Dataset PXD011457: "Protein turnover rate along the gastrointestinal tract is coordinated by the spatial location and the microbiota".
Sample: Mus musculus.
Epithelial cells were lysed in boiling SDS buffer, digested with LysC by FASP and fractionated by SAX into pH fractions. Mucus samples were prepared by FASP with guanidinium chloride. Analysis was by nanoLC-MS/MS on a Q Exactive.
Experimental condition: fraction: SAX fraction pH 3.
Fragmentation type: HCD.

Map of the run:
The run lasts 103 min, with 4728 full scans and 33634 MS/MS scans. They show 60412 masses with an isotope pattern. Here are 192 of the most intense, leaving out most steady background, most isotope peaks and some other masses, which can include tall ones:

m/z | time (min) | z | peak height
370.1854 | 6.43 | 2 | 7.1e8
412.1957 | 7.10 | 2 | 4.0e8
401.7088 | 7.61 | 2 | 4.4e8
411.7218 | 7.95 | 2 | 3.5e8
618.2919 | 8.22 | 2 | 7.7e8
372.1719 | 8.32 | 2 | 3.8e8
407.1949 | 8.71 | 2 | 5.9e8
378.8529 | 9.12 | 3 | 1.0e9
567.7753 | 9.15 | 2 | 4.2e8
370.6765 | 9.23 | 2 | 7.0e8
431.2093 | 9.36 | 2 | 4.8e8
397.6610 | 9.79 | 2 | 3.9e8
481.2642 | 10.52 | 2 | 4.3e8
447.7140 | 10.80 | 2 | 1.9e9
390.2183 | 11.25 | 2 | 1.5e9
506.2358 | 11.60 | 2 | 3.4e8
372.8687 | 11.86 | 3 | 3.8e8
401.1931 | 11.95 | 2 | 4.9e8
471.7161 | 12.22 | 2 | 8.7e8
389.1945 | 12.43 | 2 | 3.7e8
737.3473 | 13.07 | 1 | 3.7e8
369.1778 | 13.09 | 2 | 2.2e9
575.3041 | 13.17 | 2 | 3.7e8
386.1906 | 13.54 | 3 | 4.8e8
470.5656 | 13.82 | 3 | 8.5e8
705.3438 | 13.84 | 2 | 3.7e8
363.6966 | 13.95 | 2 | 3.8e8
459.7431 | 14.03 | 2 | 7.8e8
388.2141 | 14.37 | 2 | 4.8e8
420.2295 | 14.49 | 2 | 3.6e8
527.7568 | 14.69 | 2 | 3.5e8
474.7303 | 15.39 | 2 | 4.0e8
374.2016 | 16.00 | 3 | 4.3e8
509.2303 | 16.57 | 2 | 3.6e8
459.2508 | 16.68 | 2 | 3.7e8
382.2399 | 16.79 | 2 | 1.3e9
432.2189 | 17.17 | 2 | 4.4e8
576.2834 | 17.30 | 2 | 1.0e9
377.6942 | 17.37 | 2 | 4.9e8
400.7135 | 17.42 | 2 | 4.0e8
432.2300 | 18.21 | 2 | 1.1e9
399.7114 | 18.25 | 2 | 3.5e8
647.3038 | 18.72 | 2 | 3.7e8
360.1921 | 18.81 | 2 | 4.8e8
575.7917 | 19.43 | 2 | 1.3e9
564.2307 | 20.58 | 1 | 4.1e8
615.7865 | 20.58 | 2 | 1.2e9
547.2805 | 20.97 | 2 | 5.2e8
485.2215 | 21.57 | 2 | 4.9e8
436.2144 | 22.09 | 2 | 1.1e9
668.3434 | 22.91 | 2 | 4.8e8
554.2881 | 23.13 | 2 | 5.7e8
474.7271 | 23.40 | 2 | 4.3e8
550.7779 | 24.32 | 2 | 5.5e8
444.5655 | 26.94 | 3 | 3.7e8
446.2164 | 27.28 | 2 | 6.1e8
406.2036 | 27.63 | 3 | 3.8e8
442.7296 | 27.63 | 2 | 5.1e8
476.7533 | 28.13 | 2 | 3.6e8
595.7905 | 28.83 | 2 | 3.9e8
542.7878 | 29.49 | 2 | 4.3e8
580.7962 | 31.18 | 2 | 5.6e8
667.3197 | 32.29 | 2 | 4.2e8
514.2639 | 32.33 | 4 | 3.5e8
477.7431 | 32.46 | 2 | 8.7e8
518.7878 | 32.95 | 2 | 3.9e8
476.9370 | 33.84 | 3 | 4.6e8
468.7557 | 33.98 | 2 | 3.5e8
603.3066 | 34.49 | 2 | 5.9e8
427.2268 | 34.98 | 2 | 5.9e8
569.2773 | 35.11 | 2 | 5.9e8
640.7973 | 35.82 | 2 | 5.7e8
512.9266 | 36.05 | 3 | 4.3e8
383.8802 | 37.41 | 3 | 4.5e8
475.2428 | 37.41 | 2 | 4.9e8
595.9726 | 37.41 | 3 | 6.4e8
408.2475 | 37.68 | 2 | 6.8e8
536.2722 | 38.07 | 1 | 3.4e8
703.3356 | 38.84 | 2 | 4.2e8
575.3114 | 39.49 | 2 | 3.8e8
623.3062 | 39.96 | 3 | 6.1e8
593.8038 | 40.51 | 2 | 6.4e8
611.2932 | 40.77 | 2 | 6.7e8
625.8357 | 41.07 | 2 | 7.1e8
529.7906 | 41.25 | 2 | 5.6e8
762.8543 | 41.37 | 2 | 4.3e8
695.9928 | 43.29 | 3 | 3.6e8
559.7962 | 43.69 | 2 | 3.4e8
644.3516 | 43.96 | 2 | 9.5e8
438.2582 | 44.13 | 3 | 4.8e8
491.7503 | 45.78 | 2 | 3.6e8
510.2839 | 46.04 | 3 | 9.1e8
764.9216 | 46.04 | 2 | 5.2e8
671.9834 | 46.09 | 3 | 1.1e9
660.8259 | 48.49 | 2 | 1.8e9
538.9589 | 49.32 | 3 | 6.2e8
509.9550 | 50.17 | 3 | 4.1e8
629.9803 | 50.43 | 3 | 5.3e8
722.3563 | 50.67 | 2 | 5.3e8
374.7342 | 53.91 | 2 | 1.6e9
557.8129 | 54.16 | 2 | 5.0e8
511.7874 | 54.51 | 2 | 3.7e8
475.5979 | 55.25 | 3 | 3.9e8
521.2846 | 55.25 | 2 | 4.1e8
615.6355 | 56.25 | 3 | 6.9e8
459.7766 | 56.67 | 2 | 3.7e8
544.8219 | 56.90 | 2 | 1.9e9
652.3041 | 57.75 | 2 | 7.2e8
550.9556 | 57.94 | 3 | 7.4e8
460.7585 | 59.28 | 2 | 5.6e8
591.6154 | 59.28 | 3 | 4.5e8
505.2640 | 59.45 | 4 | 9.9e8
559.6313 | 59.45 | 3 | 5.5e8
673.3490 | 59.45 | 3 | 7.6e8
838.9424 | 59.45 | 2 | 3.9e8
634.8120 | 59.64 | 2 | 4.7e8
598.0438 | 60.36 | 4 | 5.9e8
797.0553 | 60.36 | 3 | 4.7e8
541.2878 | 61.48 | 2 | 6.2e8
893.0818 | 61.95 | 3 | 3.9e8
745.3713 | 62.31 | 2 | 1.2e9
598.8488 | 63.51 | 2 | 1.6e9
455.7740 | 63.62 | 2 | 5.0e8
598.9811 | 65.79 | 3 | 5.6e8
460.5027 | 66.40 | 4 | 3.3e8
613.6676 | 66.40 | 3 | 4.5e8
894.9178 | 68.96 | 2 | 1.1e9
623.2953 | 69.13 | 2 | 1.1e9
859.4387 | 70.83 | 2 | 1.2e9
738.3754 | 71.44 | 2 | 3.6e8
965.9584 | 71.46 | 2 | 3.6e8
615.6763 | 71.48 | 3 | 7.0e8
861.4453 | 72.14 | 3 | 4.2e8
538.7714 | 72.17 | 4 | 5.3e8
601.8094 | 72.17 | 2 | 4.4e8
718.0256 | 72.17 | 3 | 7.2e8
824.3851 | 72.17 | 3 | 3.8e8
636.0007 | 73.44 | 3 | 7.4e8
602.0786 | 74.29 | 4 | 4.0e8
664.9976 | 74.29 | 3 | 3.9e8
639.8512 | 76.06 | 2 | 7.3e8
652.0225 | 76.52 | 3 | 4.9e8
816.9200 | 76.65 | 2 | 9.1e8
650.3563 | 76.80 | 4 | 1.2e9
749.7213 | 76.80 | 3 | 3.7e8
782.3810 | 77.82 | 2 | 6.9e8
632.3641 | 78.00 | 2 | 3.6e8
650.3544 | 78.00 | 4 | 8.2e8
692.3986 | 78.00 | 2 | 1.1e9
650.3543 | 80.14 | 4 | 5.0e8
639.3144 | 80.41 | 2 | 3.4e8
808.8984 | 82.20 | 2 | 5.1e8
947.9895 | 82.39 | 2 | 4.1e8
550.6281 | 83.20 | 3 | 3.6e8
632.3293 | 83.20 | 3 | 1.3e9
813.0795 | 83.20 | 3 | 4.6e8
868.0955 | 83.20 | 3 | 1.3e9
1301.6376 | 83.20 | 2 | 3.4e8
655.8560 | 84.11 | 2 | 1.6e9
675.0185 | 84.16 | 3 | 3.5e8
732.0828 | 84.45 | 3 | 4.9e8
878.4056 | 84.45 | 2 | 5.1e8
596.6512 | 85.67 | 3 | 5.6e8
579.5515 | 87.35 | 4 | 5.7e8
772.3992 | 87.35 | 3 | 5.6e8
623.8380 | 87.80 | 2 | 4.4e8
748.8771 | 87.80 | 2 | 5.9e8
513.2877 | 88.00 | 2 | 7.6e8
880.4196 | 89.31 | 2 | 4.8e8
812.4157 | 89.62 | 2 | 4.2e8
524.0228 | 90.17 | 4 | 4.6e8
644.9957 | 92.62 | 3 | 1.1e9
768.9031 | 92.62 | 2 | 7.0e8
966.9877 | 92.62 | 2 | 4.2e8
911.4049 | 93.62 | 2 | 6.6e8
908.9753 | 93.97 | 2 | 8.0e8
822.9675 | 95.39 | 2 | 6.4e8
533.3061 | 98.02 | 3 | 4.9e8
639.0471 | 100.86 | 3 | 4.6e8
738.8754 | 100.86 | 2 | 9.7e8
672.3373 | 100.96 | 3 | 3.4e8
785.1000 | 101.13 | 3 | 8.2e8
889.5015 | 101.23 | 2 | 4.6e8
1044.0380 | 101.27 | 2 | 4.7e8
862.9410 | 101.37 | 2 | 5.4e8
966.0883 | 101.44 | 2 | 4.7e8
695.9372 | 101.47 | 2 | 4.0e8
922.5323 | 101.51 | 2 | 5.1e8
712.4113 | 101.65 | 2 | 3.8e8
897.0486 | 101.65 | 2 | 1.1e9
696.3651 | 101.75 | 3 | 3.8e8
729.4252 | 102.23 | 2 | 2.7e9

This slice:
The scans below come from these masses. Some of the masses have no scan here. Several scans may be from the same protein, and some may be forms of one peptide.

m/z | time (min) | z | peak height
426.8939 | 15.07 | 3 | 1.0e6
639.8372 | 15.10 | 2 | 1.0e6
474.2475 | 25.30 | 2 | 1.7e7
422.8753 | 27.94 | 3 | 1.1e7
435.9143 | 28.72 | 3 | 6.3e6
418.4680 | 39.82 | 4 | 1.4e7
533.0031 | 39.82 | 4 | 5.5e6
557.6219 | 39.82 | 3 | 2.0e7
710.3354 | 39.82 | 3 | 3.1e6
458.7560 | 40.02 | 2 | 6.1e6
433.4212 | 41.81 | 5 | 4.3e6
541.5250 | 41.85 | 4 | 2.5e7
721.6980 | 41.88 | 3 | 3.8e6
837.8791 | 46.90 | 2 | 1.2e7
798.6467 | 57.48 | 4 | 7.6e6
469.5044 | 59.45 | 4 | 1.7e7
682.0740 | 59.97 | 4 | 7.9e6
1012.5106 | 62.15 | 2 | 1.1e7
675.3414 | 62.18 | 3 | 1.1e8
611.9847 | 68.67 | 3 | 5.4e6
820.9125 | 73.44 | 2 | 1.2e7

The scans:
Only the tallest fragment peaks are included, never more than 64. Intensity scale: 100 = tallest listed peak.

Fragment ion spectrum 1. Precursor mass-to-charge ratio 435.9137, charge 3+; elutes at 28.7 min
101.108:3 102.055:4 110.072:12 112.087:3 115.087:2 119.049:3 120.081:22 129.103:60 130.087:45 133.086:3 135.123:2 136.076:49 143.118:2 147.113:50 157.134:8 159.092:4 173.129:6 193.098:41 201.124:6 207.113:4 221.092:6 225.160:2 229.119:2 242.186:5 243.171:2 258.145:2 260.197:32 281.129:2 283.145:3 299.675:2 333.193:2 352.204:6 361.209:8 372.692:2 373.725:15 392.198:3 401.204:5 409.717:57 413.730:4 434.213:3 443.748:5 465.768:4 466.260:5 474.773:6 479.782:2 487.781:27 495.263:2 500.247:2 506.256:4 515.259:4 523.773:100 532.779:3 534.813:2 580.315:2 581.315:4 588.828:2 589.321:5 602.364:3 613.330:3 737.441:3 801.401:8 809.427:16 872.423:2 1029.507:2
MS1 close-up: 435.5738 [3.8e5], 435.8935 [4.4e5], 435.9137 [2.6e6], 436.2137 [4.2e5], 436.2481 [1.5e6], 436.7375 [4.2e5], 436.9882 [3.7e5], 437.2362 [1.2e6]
Labelled peaks:
147.113 → y1 +K
260.197 → y2 +L
221.092 → b2 +GY
434.213 → b4 +GR
352.204 → b6(2+) +IR
409.717 → b7(2+) +D
466.260 → b8(2+) +I
523.773 → b9(2+) +D
580.315 → b10(2+) +L
129.103 → y1-H2O
130.087 → y1-NH3
242.186 → y2-H2O
243.171 → y2-NH3
534.813 → y9-NH3(2+)
801.401 → b7-NH3
401.204 → b7-NH3(2+)
1029.507 → b9-NH3
515.259 → b9-NH3(2+)
193.098 → a2
201.124 → int(DI-CO)
229.119 → int(DI)
500.247 → int(RDID)
101.108 → imm(K)
112.087 → imm(R-NH3)
136.076 → imm(Y)
First choice: GYGRIRDIDLK (very strong)

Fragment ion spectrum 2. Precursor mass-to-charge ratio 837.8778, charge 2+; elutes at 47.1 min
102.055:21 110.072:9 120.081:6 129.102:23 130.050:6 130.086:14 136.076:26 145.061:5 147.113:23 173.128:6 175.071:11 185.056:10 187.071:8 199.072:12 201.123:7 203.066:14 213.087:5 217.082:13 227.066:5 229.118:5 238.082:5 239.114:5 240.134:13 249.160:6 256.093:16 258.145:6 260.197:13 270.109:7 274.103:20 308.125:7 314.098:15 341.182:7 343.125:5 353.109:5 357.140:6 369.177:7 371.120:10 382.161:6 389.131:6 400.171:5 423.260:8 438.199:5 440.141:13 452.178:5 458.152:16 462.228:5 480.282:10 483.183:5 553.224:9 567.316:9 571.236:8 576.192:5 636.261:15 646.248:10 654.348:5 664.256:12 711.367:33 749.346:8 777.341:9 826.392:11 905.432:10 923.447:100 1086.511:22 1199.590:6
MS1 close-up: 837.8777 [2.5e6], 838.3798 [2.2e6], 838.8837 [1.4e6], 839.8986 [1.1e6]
Labelled peaks:
147.113 → y1 +K
260.197 → y2 +L
423.260 → y3 +Y
480.282 → y4 +G
567.316 → y5 +S
654.348 → y6 +S
711.367 → y7 +G
826.392 → y8 +D
923.447 → y9 +P
462.228 → y9(2+)
1086.511 → y10 +Y
1199.590 → y11 +L
203.066 → b2 +DS
389.131 → b4 +EG
129.102 → y1-H2O
130.086 → y1-NH3
905.432 → y9-H2O
185.056 → b2-H2O
314.098 → b3-H2O
371.120 → b4-H2O
458.152 → b5-H2O
571.236 → b6-H2O
175.071 → a2
145.061 → int(GS)
173.128 → int(SL-CO)
187.071 → int(EG)
199.072 → int(SE-H2O)
201.123 → int(SL)
213.087 → int(PD)
217.082 → int(SE)
240.134 → int(GSL-H2O)
256.093 → int(SEG-H2O)
258.145 → int(GSL)
270.109 → int(PDG)
274.103 → int(SEG)
308.125 → int(SGY)
357.140 → int(PDGS)
102.055 → imm(E)
136.076 → imm(Y)
First choice: DSEGSLYPDGSSGYLK (very strong)

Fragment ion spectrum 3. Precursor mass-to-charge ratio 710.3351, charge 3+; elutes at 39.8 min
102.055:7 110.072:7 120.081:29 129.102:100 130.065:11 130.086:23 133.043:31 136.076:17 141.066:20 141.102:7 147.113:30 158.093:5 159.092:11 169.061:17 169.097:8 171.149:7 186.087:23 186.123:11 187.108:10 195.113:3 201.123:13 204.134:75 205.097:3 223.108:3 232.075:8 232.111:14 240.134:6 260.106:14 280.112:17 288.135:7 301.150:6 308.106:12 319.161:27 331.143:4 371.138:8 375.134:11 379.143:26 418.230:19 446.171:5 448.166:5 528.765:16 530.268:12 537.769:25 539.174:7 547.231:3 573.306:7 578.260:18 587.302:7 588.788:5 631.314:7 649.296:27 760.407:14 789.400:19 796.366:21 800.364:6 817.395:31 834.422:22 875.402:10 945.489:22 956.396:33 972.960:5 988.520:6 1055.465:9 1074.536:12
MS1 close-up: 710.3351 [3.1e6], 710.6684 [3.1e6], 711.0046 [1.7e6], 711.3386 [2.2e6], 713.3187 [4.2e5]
Labelled peaks:
147.113 → y1 +K
204.134 → y2 +G
319.161 → y3 +D
418.230 → y4 +V
578.260 → y5 +C[+57.0215]
649.296 → y6 +A
796.366 → y7 +F
956.396 → y8 +C[+57.0215]
1055.465 → y9 +V
800.364 → y13(2+)
186.087 → b2 +AN
530.268 → b5 +STR
631.314 → b6 +T
817.395 → b7 +W
945.489 → b8 +K
1074.536 → b9 +E
537.769 → b9(2+)
587.302 → b10(2+) +V
129.102 → y1-H2O
130.086 → y1-NH3
186.123 → y2-H2O
187.108 → y2-NH3
301.150 → y3-H2O
169.061 → b2-NH3
528.765 → b9-H2O(2+)
158.093 → a2
789.400 → a7
232.075 → int(AC[+57.0215])
232.111 → int(VC[+57.0215]-CO)
260.106 → int(VC[+57.0215])
280.112 → int(C[+57.0215]F-CO)
288.135 → int(TW)
308.106 → int(C[+57.0215]F)
331.143 → int(AC[+57.0215]V)
375.134 → int(C[+57.0215]VD)
379.143 → int(C[+57.0215]FA)
446.171 → int(AC[+57.0215]VD)
539.174 → int(C[+57.0215]FAC[+57.0215])
102.055 → imm(E)
120.081 → imm(F)
133.043 → imm(C(cam))
159.092 → imm(W)
First choice: ANSTRTWKEVC[+57.0215]FAC[+57.0215]VDGK (very strong)

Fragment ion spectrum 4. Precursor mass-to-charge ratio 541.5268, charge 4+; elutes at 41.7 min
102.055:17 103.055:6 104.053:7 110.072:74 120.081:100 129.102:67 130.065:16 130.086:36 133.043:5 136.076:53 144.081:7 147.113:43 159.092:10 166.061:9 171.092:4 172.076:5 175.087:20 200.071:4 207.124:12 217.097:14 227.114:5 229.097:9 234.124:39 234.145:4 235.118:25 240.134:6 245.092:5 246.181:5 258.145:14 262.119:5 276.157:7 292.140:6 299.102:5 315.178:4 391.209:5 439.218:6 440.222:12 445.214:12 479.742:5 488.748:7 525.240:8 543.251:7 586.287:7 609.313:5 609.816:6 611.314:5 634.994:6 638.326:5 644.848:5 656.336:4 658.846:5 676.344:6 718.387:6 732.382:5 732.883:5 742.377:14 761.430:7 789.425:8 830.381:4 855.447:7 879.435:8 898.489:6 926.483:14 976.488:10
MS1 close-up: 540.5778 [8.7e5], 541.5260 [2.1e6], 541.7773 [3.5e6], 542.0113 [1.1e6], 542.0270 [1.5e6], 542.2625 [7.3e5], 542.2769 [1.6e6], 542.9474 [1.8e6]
Labelled peaks:
147.113 → y1 +K
276.157 → y2 +E
439.218 → y3 +Y
586.287 → y4 +F
742.377 → y6 +GV
879.435 → y7 +H
440.222 → y7(2+)
976.488 → y8 +P
488.748 → y8(2+)
262.119 → b2 +NF
129.102 → y1-H2O
130.086 → y1-NH3
258.145 → y2-H2O
479.742 → y8-H2O(2+)
245.092 → b2-NH3
234.124 → a2
207.124 → int(HP-CO)
235.118 → int(HP)
292.140 → int(PHG)
315.178 → int(ASR)
391.209 → int(PHGV)
102.055 → imm(E)
110.072 → imm(H)
120.081 → imm(F)
136.076 → imm(Y)
First choice: NFASRPYTIHPHGVFYEK (strong)

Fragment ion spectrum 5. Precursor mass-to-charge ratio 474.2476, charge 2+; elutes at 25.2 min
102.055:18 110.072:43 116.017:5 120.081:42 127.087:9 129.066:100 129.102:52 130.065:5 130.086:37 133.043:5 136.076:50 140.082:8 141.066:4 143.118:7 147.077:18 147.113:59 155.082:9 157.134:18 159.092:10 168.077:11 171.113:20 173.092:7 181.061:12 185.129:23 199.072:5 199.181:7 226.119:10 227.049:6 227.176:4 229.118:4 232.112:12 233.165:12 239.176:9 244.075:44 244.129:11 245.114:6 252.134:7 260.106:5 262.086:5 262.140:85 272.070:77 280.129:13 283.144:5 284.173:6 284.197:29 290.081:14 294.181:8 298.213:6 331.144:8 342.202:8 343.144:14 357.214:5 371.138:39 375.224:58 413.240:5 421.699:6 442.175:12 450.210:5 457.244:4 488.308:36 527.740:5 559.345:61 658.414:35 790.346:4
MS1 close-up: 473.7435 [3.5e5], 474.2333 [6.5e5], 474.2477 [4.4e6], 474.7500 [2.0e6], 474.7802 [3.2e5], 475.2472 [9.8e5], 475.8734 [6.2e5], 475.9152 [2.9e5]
Labelled peaks:
147.113 → y1 +K
262.140 → y2 +D
375.224 → y3 +L
488.308 → y4 +L
559.345 → y5 +A
658.414 → y6 +V
290.081 → b2 +EC[+57.0215]
129.102 → y1-H2O
130.086 → y1-NH3
244.129 → y2-H2O
245.114 → y2-NH3
357.214 → y3-H2O
272.070 → b2-H2O
371.138 → b3-H2O
442.175 → b4-H2O
102.055 → a1
262.086 → a2
143.118 → int(VA-CO)
157.134 → int(AL-CO)
171.113 → int(VA)
185.129 → int(AL)
199.181 → int(LL-CO)
227.176 → int(LL)
229.118 → int(LD)
232.112 → int(C[+57.0215]V-CO)
260.106 → int(C[+57.0215]V)
284.197 → int(VAL)
298.213 → int(ALL)
331.144 → int(C[+57.0215]VA)
342.202 → int(LLD)
413.240 → int(ALLD)
133.043 → imm(C(cam))
First choice: EC[+57.0215]VALLDK (very strong)

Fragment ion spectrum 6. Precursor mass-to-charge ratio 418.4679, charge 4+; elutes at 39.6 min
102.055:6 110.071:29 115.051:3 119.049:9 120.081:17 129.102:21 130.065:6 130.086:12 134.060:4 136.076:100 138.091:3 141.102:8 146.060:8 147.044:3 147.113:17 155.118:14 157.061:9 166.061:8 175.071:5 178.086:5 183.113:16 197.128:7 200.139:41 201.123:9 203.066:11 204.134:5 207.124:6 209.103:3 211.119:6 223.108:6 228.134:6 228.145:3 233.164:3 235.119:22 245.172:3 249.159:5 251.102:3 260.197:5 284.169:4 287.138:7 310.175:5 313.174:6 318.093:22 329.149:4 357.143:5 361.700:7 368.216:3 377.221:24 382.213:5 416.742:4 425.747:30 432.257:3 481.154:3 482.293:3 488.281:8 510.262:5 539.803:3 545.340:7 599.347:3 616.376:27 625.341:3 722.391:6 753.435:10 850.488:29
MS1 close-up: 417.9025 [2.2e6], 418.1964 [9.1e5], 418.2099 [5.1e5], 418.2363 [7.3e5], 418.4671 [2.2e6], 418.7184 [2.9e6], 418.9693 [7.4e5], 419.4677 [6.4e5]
Labelled peaks:
147.113 → y1 +K
432.257 → y3 +RE
545.340 → y4 +L
616.376 → y5 +A
753.435 → y6 +H
377.221 → y6(2+)
850.488 → y7 +P
425.747 → y7(2+)
284.169 → y7(3+)
482.293 → y8(2+) +I
539.803 → y9(2+) +D
228.134 → b2 +NL
129.102 → y1-H2O
130.086 → y1-NH3
599.347 → y5-NH3
368.216 → y6-H2O(2+)
416.742 → y7-H2O(2+)
200.139 → a2
175.071 → int(SD-CO)
203.066 → int(SD)
207.124 → int(PH-CO)
209.103 → int(HA)
223.108 → int(YS-CO)
235.119 → int(PH)
251.102 → int(YS)
318.093 → int(SDD)
481.154 → int(YSDD)
102.055 → imm(E)
110.071 → imm(H)
136.076 → imm(Y)
First choice: NLYSDDIPHALREK (very strong)

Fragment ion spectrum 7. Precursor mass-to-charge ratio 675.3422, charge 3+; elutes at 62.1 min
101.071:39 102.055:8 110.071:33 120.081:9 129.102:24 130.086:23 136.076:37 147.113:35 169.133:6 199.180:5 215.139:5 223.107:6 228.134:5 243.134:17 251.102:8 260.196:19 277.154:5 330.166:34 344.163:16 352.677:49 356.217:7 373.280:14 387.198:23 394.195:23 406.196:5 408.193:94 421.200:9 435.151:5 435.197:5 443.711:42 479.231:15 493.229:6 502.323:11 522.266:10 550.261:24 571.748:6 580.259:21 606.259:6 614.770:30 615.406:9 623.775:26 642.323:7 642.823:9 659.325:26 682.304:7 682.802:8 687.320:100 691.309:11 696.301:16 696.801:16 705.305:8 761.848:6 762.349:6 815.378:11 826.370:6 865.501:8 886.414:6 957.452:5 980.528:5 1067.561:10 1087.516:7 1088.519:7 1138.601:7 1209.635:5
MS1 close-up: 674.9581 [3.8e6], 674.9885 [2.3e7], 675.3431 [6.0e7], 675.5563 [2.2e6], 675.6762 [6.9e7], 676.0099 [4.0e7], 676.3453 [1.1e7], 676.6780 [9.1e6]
Labelled peaks:
147.113 → y1 +K
260.196 → y2 +L
373.280 → y3 +L
502.323 → y4 +E
615.406 → y5 +L
865.501 → y7 +SY
980.528 → y8 +D
1067.561 → y9 +S
1138.601 → y10 +A
1209.635 → y11 +A
387.198 → b3 +[+42.0106]-STR
550.261 → b4 +Y
687.320 → b5 +H
344.163 → b5(2+)
815.378 → b6 +Q
408.193 → b6(2+)
886.414 → b7 +A
443.711 → b7(2+)
957.452 → b8 +A
479.231 → b8(2+)
580.259 → b10(2+) +SD
623.775 → b11(2+) +S
705.305 → b12(2+) +Y
761.848 → b13(2+) +L
826.370 → b14(2+) +E
129.102 → y1-H2O
130.086 → y1-NH3
435.197 → b7-NH3(2+)
571.748 → b10-NH3(2+)
614.770 → b11-H2O(2+)
696.301 → b12-H2O(2+)
102.055 → a1
522.266 → a4
659.325 → a5
215.139 → int(LE-CO)
223.107 → int(SY-CO)
243.134 → int(LE)
251.102 → int(SY)
277.154 → int(YL)
356.217 → int(LEL)
406.196 → int(YLE)
493.229 → int(SYLE)
101.071 → imm(Q)
110.071 → imm(H)
136.076 → imm(Y)
696.801 → b12-H2O(2+) iso1
762.349 → b13(2+) iso1
First choice: [+42.0106]-STRYHQAASDSYLELLK (very strong)

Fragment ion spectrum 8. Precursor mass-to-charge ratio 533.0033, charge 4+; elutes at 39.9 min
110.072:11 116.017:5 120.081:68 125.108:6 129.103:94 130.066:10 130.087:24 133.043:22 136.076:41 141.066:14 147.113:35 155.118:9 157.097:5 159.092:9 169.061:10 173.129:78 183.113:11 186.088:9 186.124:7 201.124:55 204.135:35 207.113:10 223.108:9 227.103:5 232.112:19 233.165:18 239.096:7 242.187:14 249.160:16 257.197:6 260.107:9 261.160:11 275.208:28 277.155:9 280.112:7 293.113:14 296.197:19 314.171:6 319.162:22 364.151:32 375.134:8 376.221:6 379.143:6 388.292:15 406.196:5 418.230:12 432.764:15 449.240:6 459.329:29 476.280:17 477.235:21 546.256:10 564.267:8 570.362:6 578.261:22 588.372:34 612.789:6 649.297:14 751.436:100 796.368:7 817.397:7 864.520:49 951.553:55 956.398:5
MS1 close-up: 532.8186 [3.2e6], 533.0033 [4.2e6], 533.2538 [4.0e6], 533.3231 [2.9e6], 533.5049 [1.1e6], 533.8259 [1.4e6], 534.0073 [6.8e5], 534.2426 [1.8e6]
Same neutral mass as scan 3, at another charge and at about the same time. Recurring here: that scan's y1, y2, y3, y4, y5, y6, y7 and y8.
Labelled peaks:
147.113 → y1 +K
204.135 → y2 +G
319.162 → y3 +D
418.230 → y4 +V
578.261 → y5 +C[+57.0215]
649.297 → y6 +A
796.368 → y7 +F
956.398 → y8 +C[+57.0215]
186.088 → b2 +AN
817.397 → b7
129.103 → y1-H2O
130.087 → y1-NH3
186.124 → y2-H2O
169.061 → b2-NH3
375.134 → int(C[+57.0215]VD)
379.143 → int(C[+57.0215]FA)
120.081 → imm(F)
133.043 → imm(C(cam))
159.092 → imm(W)
First choice: ANSTRTWKEVC[+57.0215]FAC[+57.0215]VDGK (very strong)
Apparently also in the isolation window: LSIYEALKK [z=2] - b2 201.124, y2 275.208, y3 388.292, y4 459.329, y5 588.372, y6 751.436, y7 864.520, y8 951.553

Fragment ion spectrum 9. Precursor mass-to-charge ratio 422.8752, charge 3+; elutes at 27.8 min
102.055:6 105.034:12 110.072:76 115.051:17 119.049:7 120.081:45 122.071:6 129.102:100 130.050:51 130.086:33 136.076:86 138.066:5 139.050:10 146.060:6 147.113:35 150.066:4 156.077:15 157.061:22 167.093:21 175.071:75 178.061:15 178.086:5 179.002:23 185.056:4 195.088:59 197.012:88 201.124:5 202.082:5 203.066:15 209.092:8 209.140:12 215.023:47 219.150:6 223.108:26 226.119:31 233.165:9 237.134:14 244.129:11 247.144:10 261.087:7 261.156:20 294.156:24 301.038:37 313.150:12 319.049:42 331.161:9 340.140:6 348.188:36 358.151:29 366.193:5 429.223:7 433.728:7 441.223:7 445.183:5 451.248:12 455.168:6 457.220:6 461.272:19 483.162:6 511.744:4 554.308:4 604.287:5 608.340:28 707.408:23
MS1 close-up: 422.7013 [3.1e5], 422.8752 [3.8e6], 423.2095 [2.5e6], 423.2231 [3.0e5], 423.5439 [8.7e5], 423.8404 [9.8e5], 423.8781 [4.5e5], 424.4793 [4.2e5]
Labelled peaks:
147.113 → y1 +K
261.156 → y2 +N
348.188 → y3 +S
461.272 → y4 +L
608.340 → y5 +F
707.408 → y6 +V
451.248 → y8(2+) +GH
203.066 → b2 +DS
129.102 → y1-H2O
130.086 → y1-NH3
244.129 → y2-NH3
331.161 → y3-NH3
185.056 → b2-H2O
175.071 → a2
294.156 → int(GHV)
358.151 → int(YGH)
441.223 → int(GHVF)
445.183 → int(SYGH)
457.220 → int(YGHV)
110.072 → imm(H)
120.081 → imm(F)
136.076 → imm(Y)
First choice: DSYGHVFLSNK (very strong)

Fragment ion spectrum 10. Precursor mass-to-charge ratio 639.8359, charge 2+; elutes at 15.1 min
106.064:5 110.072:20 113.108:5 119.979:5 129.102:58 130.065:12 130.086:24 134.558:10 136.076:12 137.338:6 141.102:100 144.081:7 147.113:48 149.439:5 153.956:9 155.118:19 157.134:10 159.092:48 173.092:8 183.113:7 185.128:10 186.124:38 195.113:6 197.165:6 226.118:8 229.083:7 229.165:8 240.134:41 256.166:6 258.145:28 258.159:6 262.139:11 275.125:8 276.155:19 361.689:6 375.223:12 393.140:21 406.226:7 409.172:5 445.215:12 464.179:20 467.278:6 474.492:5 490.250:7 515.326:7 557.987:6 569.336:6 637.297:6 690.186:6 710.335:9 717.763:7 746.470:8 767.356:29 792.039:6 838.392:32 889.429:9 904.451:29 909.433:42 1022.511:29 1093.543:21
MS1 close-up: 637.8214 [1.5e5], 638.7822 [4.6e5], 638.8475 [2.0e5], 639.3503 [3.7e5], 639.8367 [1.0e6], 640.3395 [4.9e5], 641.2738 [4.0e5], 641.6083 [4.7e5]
Labelled peaks:
147.113 → y1 +K
276.155 → y2 +E
375.223 → y3 +V
490.250 → y4 +D
710.335 → y6 +GY
767.356 → y7 +G
838.392 → y8 +A
909.433 → y9 +A
1022.511 → y10 +L
1093.543 → y11 +A
186.124 → b1 +[+57.0215]-K
569.336 → b6
904.451 → b9 +GYD
129.102 → y1-H2O
130.086 → y1-NH3
258.145 → y2-H2O
240.134 → b2-NH3
229.165 → a2
157.134 → int(AL-CO)
185.128 → int(AL)
256.166 → int(ALA)
393.140 → int(GGYD)
136.076 → imm(Y)
First choice: [+57.0215]-KALAAGGYDVEK (moderate); K[+57.0215]ALAAGGYDVEK (very weak)

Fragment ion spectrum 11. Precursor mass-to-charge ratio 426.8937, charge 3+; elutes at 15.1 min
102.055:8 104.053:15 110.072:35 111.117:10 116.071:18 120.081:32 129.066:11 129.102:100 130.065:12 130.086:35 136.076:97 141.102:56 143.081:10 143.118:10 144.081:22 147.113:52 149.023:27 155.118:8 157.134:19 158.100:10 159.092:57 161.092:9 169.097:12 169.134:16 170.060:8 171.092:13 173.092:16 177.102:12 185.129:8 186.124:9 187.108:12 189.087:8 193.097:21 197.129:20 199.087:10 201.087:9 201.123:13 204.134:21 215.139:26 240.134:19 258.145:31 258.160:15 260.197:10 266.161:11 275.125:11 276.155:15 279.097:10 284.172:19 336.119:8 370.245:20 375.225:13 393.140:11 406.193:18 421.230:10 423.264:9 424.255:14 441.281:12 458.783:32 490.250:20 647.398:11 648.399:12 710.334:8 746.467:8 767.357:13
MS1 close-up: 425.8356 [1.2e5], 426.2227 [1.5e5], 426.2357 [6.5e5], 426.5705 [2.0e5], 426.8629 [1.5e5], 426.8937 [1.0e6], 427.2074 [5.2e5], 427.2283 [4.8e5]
Labelled peaks:
147.113 → y1 +K
276.155 → y2 +E
375.225 → y3 +V
490.250 → y4 +D
710.334 → y6 +GY
767.357 → y7 +G
186.124 → b1 +[+57.0215]-K
370.245 → b3 +AL
441.281 → b4 +A
129.102 → y1-H2O
130.086 → y1-NH3
258.145 → y2-H2O
240.134 → b2-NH3
120.081 → b2-H2O(2+)
424.255 → b4-NH3
336.119 → int(GYD)
393.140 → int(GGYD)
102.055 → imm(E)
136.076 → imm(Y)
First choice: [+57.0215]-KALAAGGYDVEK (strong)

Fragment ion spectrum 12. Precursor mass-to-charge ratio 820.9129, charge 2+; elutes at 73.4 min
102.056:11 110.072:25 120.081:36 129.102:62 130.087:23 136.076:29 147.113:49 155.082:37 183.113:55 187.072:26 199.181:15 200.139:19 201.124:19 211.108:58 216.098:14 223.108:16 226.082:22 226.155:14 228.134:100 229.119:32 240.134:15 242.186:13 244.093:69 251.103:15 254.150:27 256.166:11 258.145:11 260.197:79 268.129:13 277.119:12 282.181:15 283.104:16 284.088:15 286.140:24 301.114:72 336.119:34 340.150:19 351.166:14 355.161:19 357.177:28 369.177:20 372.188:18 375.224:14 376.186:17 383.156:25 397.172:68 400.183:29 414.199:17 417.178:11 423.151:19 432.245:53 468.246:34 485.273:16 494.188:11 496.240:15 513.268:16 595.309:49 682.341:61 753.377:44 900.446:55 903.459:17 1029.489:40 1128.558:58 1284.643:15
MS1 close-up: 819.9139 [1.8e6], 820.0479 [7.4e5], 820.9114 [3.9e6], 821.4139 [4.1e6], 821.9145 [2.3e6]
Labelled peaks:
147.113 → y1 +K
260.197 → y2 +L
375.224 → y3 +D
432.245 → y4 +G
595.309 → y5 +Y
682.341 → y6 +S
753.377 → y7 +A
900.446 → y8 +F
1029.489 → y9 +E
1128.558 → y10 +V
1284.643 → y12 +GV
228.134 → b2 +LN
357.177 → b3 +E
414.199 → b4 +G
513.268 → b5 +V
129.102 → y1-H2O
130.087 → y1-NH3
242.186 → y2-H2O
211.108 → b2-NH3
340.150 → b3-NH3
397.172 → b4-NH3
496.240 → b5-NH3
200.139 → a2
485.273 → a5
187.072 → int(EG)
201.124 → int(VE-CO)
216.098 → int(NE-CO)
223.108 → int(SY-CO)
226.082 → int(NE-H2O)
229.119 → int(VE)
244.093 → int(NE)
251.103 → int(SY)
256.166 → int(GVV)
268.129 → int(EGV-H2O)
277.119 → int(EF)
283.104 → int(NEG-H2O)
286.140 → int(EGV)
301.114 → int(NEG)
336.119 → int(YGD)
376.186 → int(VEF)
400.183 → int(NEGV)
423.151 → int(SYGD)
102.056 → imm(E)
120.081 → imm(F)
136.076 → imm(Y)
First choice: LNEGVVEFASYGDLK (very strong)

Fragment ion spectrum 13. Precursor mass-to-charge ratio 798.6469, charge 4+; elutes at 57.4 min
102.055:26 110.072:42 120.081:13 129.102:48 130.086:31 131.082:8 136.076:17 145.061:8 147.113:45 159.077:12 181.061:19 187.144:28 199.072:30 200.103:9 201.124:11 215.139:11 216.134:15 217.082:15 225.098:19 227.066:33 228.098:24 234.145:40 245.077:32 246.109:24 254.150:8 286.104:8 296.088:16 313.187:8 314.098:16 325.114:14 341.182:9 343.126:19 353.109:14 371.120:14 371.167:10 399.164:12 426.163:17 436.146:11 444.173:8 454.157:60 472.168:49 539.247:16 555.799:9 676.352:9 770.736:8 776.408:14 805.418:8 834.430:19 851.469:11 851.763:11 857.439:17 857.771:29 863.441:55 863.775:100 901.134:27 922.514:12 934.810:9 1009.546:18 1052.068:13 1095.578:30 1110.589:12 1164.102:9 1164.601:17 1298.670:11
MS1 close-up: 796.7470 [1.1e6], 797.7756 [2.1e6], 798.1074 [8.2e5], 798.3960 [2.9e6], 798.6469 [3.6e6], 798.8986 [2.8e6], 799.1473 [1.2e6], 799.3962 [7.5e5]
Labelled peaks:
147.113 → y1 +K
234.145 → y2 +S
851.469 → y8
922.514 → y9 +A
1009.546 → y10 +S
1110.589 → y11 +T
555.799 → y11(2+)
1298.670 → y13 +ST
1052.068 → y20(2+)
1095.578 → y21(2+) +S
1164.102 → y22(2+) +H
776.408 → y22(3+)
805.418 → y23(3+) +S
834.430 → y24(3+) +S
863.441 → y25(3+) +S
901.134 → y26(3+) +I
934.810 → y27(3+) +T
245.077 → b2 +ED
129.102 → y1-H2O
130.086 → y1-NH3
216.134 → y2-H2O
227.066 → b2-H2O
314.098 → b3-H2O
371.120 → b4-H2O
472.168 → b5-H2O
102.055 → a1
217.082 → a2
131.082 → int(GT-CO)
145.061 → int(SG)
159.077 → int(GT)
187.144 → int(TI-CO)
201.124 → int(IS)
215.139 → int(TI)
225.098 → int(SH)
228.098 → int(SGT-H2O)
246.109 → int(SGT)
399.164 → int(SSSH)
110.072 → imm(H)
120.081 → imm(F)
863.775 → y25(3+) iso1
1164.601 → y22(2+) iso1
First choice: EDSGTISSSHSTLSRSFLSTTSAGRFGSLSK isolated at M+1 (very strong)

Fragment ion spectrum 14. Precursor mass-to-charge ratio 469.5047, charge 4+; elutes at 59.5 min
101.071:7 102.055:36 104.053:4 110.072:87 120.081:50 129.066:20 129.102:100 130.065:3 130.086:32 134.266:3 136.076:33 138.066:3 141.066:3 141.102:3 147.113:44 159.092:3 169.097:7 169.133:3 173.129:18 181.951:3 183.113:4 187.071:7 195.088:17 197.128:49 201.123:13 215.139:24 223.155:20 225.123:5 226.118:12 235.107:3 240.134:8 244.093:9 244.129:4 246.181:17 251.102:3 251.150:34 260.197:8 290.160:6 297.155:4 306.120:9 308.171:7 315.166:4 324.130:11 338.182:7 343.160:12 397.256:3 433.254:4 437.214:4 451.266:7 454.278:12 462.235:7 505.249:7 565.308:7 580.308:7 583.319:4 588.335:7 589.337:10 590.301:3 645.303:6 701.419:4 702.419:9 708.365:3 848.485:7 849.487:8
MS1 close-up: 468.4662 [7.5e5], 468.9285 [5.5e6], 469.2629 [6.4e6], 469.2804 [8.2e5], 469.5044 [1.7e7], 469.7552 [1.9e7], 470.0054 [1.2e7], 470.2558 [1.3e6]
Labelled peaks:
147.113 → y1 +K
260.197 → y2 +I
397.256 → y3 +H
454.278 → y4 +G
583.319 → y5 +E
251.150 → b2 +HL
338.182 → b3 +S
451.266 → b4 +L
580.308 → b5 +E
708.365 → b6 +Q
590.301 → b10(2+)
129.102 → y1-H2O
130.086 → y1-NH3
565.308 → y5-H2O
433.254 → b4-H2O
223.155 → a2
306.120 → int(EGH-H2O)
308.171 → int(GHI)
324.130 → int(EGH)
437.214 → int(LEGH)
101.071 → imm(Q)
102.055 → imm(E)
110.072 → imm(H)
First choice: HLSLEQKVEDLEGHIK (very strong)

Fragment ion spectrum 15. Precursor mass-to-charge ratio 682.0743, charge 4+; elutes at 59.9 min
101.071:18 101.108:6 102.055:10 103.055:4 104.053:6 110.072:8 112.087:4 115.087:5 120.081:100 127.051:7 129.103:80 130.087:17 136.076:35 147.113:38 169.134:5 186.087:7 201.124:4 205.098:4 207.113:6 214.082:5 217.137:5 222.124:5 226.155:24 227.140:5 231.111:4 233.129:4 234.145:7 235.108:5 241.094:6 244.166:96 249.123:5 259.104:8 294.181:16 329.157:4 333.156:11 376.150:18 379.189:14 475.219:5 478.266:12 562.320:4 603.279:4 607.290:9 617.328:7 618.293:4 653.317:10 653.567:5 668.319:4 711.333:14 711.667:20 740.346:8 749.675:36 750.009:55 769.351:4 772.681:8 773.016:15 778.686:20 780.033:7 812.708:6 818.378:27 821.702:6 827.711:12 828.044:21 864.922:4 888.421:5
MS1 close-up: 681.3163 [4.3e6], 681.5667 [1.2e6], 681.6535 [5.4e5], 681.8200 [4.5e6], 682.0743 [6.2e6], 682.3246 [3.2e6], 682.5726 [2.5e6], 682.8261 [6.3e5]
Labelled peaks:
147.113 → y1 +K
244.166 → y2 +P
478.266 → y4 +SF
329.157 → b3 +DGR
379.189 → b7(2+)
607.290 → b11(2+)
668.319 → b17(3+)
711.333 → b18(3+) +E
749.675 → b19(3+) +D
778.686 → b20(3+) +S
827.711 → b21(3+) +F
129.103 → y1-H2O
130.087 → y1-NH3
226.155 → y2-H2O
227.140 → y2-NH3
740.346 → b7-NH3
186.087 → int(GQ)
207.113 → int(SF-CO)
235.108 → int(SF)
101.071 → imm(Q)
101.108 → imm(K)
102.055 → imm(E)
104.053 → imm(M)
112.087 → imm(R-NH3)
120.081 → imm(F)
711.667 → b18(3+) iso1
750.009 → b19(3+) iso1
828.044 → b21(3+) iso1
First choice: DGRSGQRPVMEVFREEEEDSFPK isolated at M+1 (strong)

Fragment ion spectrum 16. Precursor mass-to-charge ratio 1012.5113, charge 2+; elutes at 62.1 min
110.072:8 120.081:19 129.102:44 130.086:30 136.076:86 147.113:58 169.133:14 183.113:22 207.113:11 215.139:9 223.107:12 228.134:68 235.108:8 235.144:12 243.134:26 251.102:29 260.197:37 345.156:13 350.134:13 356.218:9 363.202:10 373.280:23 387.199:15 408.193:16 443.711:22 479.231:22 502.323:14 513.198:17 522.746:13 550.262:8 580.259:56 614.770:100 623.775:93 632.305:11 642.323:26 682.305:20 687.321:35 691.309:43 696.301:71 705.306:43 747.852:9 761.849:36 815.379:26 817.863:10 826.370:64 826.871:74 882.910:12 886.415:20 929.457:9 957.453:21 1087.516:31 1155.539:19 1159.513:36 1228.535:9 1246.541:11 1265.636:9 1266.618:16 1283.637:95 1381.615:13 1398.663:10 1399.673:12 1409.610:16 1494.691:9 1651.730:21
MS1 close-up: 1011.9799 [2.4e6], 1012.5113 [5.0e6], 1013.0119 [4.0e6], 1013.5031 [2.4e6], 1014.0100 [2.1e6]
The same neutral mass as scan 7, in a different charge state and at about the same time. Shared peaks include that scan's b11(2+), b12(2+), b13(2+), b14(2+), y1, y2, y3 and y4.
Labelled peaks:
147.113 → y1 +K
260.197 → y2 +L
373.280 → y3 +L
502.323 → y4 +E
387.199 → b3 +[+42.0106]-STR
550.262 → b4 +Y
687.321 → b5 +H
815.379 → b6 +Q
886.415 → b7 +A
957.453 → b8 +A
479.231 → b8(2+)
522.746 → b9(2+) +S
1159.513 → b10 +D
580.259 → b10(2+)
1246.541 → b11 +S
623.775 → b11(2+)
1409.610 → b12 +Y
705.306 → b12(2+)
761.849 → b13(2+) +L
1651.730 → b14 +E
826.370 → b14(2+)
882.910 → b15(2+) +L
129.102 → y1-H2O
130.086 → y1-NH3
1228.535 → b11-H2O
614.770 → b11-H2O(2+)
696.301 → b12-H2O(2+)
817.863 → b14-NH3(2+)
929.457 → a8
1381.615 → a12
215.139 → int(LE-CO)
223.107 → int(SY-CO)
243.134 → int(LE)
251.102 → int(SY)
356.218 → int(LEL)
110.072 → imm(H)
136.076 → imm(Y)
826.871 → b14(2+) iso1
First choice: [+42.0106]-STRYHQAASDSYLELLK (very strong)
Apparently also in the isolation window: GAVYSFDPVGSYQRDSFK [z=2] - b3 228.134, y9 1087.516, y11 1283.637, y12 1398.663

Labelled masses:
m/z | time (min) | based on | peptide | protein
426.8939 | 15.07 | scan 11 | [+57.0215]-KALAAGGYDVEK | H1-5
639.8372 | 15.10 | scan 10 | [+57.0215]-KALAAGGYDVEK (site uncertain) | H1-5
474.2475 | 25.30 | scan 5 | EC[+57.0215]VALLDK | Anks4b
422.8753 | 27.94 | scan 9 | DSYGHVFLSNK | Heph
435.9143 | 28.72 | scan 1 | GYGRIRDIDLK | Srsf5
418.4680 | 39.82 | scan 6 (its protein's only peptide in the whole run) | NLYSDDIPHALREK | Eif3e (rests on one peptide)
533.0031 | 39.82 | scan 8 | ANSTRTWKEVC[+57.0215]FAC[+57.0215]VDGK | Cltc
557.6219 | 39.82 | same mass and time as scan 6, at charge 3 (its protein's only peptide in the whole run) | NLYSDDIPHALREK | Eif3e (rests on one peptide)
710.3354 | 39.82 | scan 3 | ANSTRTWKEVC[+57.0215]FAC[+57.0215]VDGK | Cltc
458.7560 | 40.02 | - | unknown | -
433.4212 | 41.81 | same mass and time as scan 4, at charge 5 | NFASRPYTIHPHGVFYEK | Heph
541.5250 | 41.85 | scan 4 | NFASRPYTIHPHGVFYEK | Heph
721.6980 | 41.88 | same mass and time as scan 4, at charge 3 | NFASRPYTIHPHGVFYEK | Heph
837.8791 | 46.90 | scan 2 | DSEGSLYPDGSSGYLK | Heph
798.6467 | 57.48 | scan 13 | EDSGTISSSHSTLSRSFLSTTSAGRFGSLSK isolated at M+1 | Anks4b
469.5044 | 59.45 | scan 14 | HLSLEQKVEDLEGHIK | Eea1
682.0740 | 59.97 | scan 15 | DGRSGQRPVMEVFREEEEDSFPK isolated at M+1 | Anks4b
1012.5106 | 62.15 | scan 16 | [+42.0106]-STRYHQAASDSYLELLK | Anks4b
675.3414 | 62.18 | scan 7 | [+42.0106]-STRYHQAASDSYLELLK | Anks4b
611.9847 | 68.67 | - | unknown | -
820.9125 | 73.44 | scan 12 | LNEGVVEFASYGDLK | Srsf5

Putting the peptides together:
- Scans 1 and 12: 2 peptides of Serine/arginine-rich splicing factor 5 (Srsf5, O35326). These scans cover residues 26-36 and 144-158 of its 269 residues.
- Scans 2, 4 and 9: 3 peptides of Hephaestin (Heph, Q9Z0Z4). These scans cover residues 117-150 and 762-772 of its 1157 residues.
- Scans 5, 7, 13, 15 and 16: 4 peptides of Ankyrin repeat and SAM domain-containing protein 4B (Anks4b, Q8K3X6). These scans cover residues 2-18, 112-119, 168-198 and 221-243 of its 423 residues.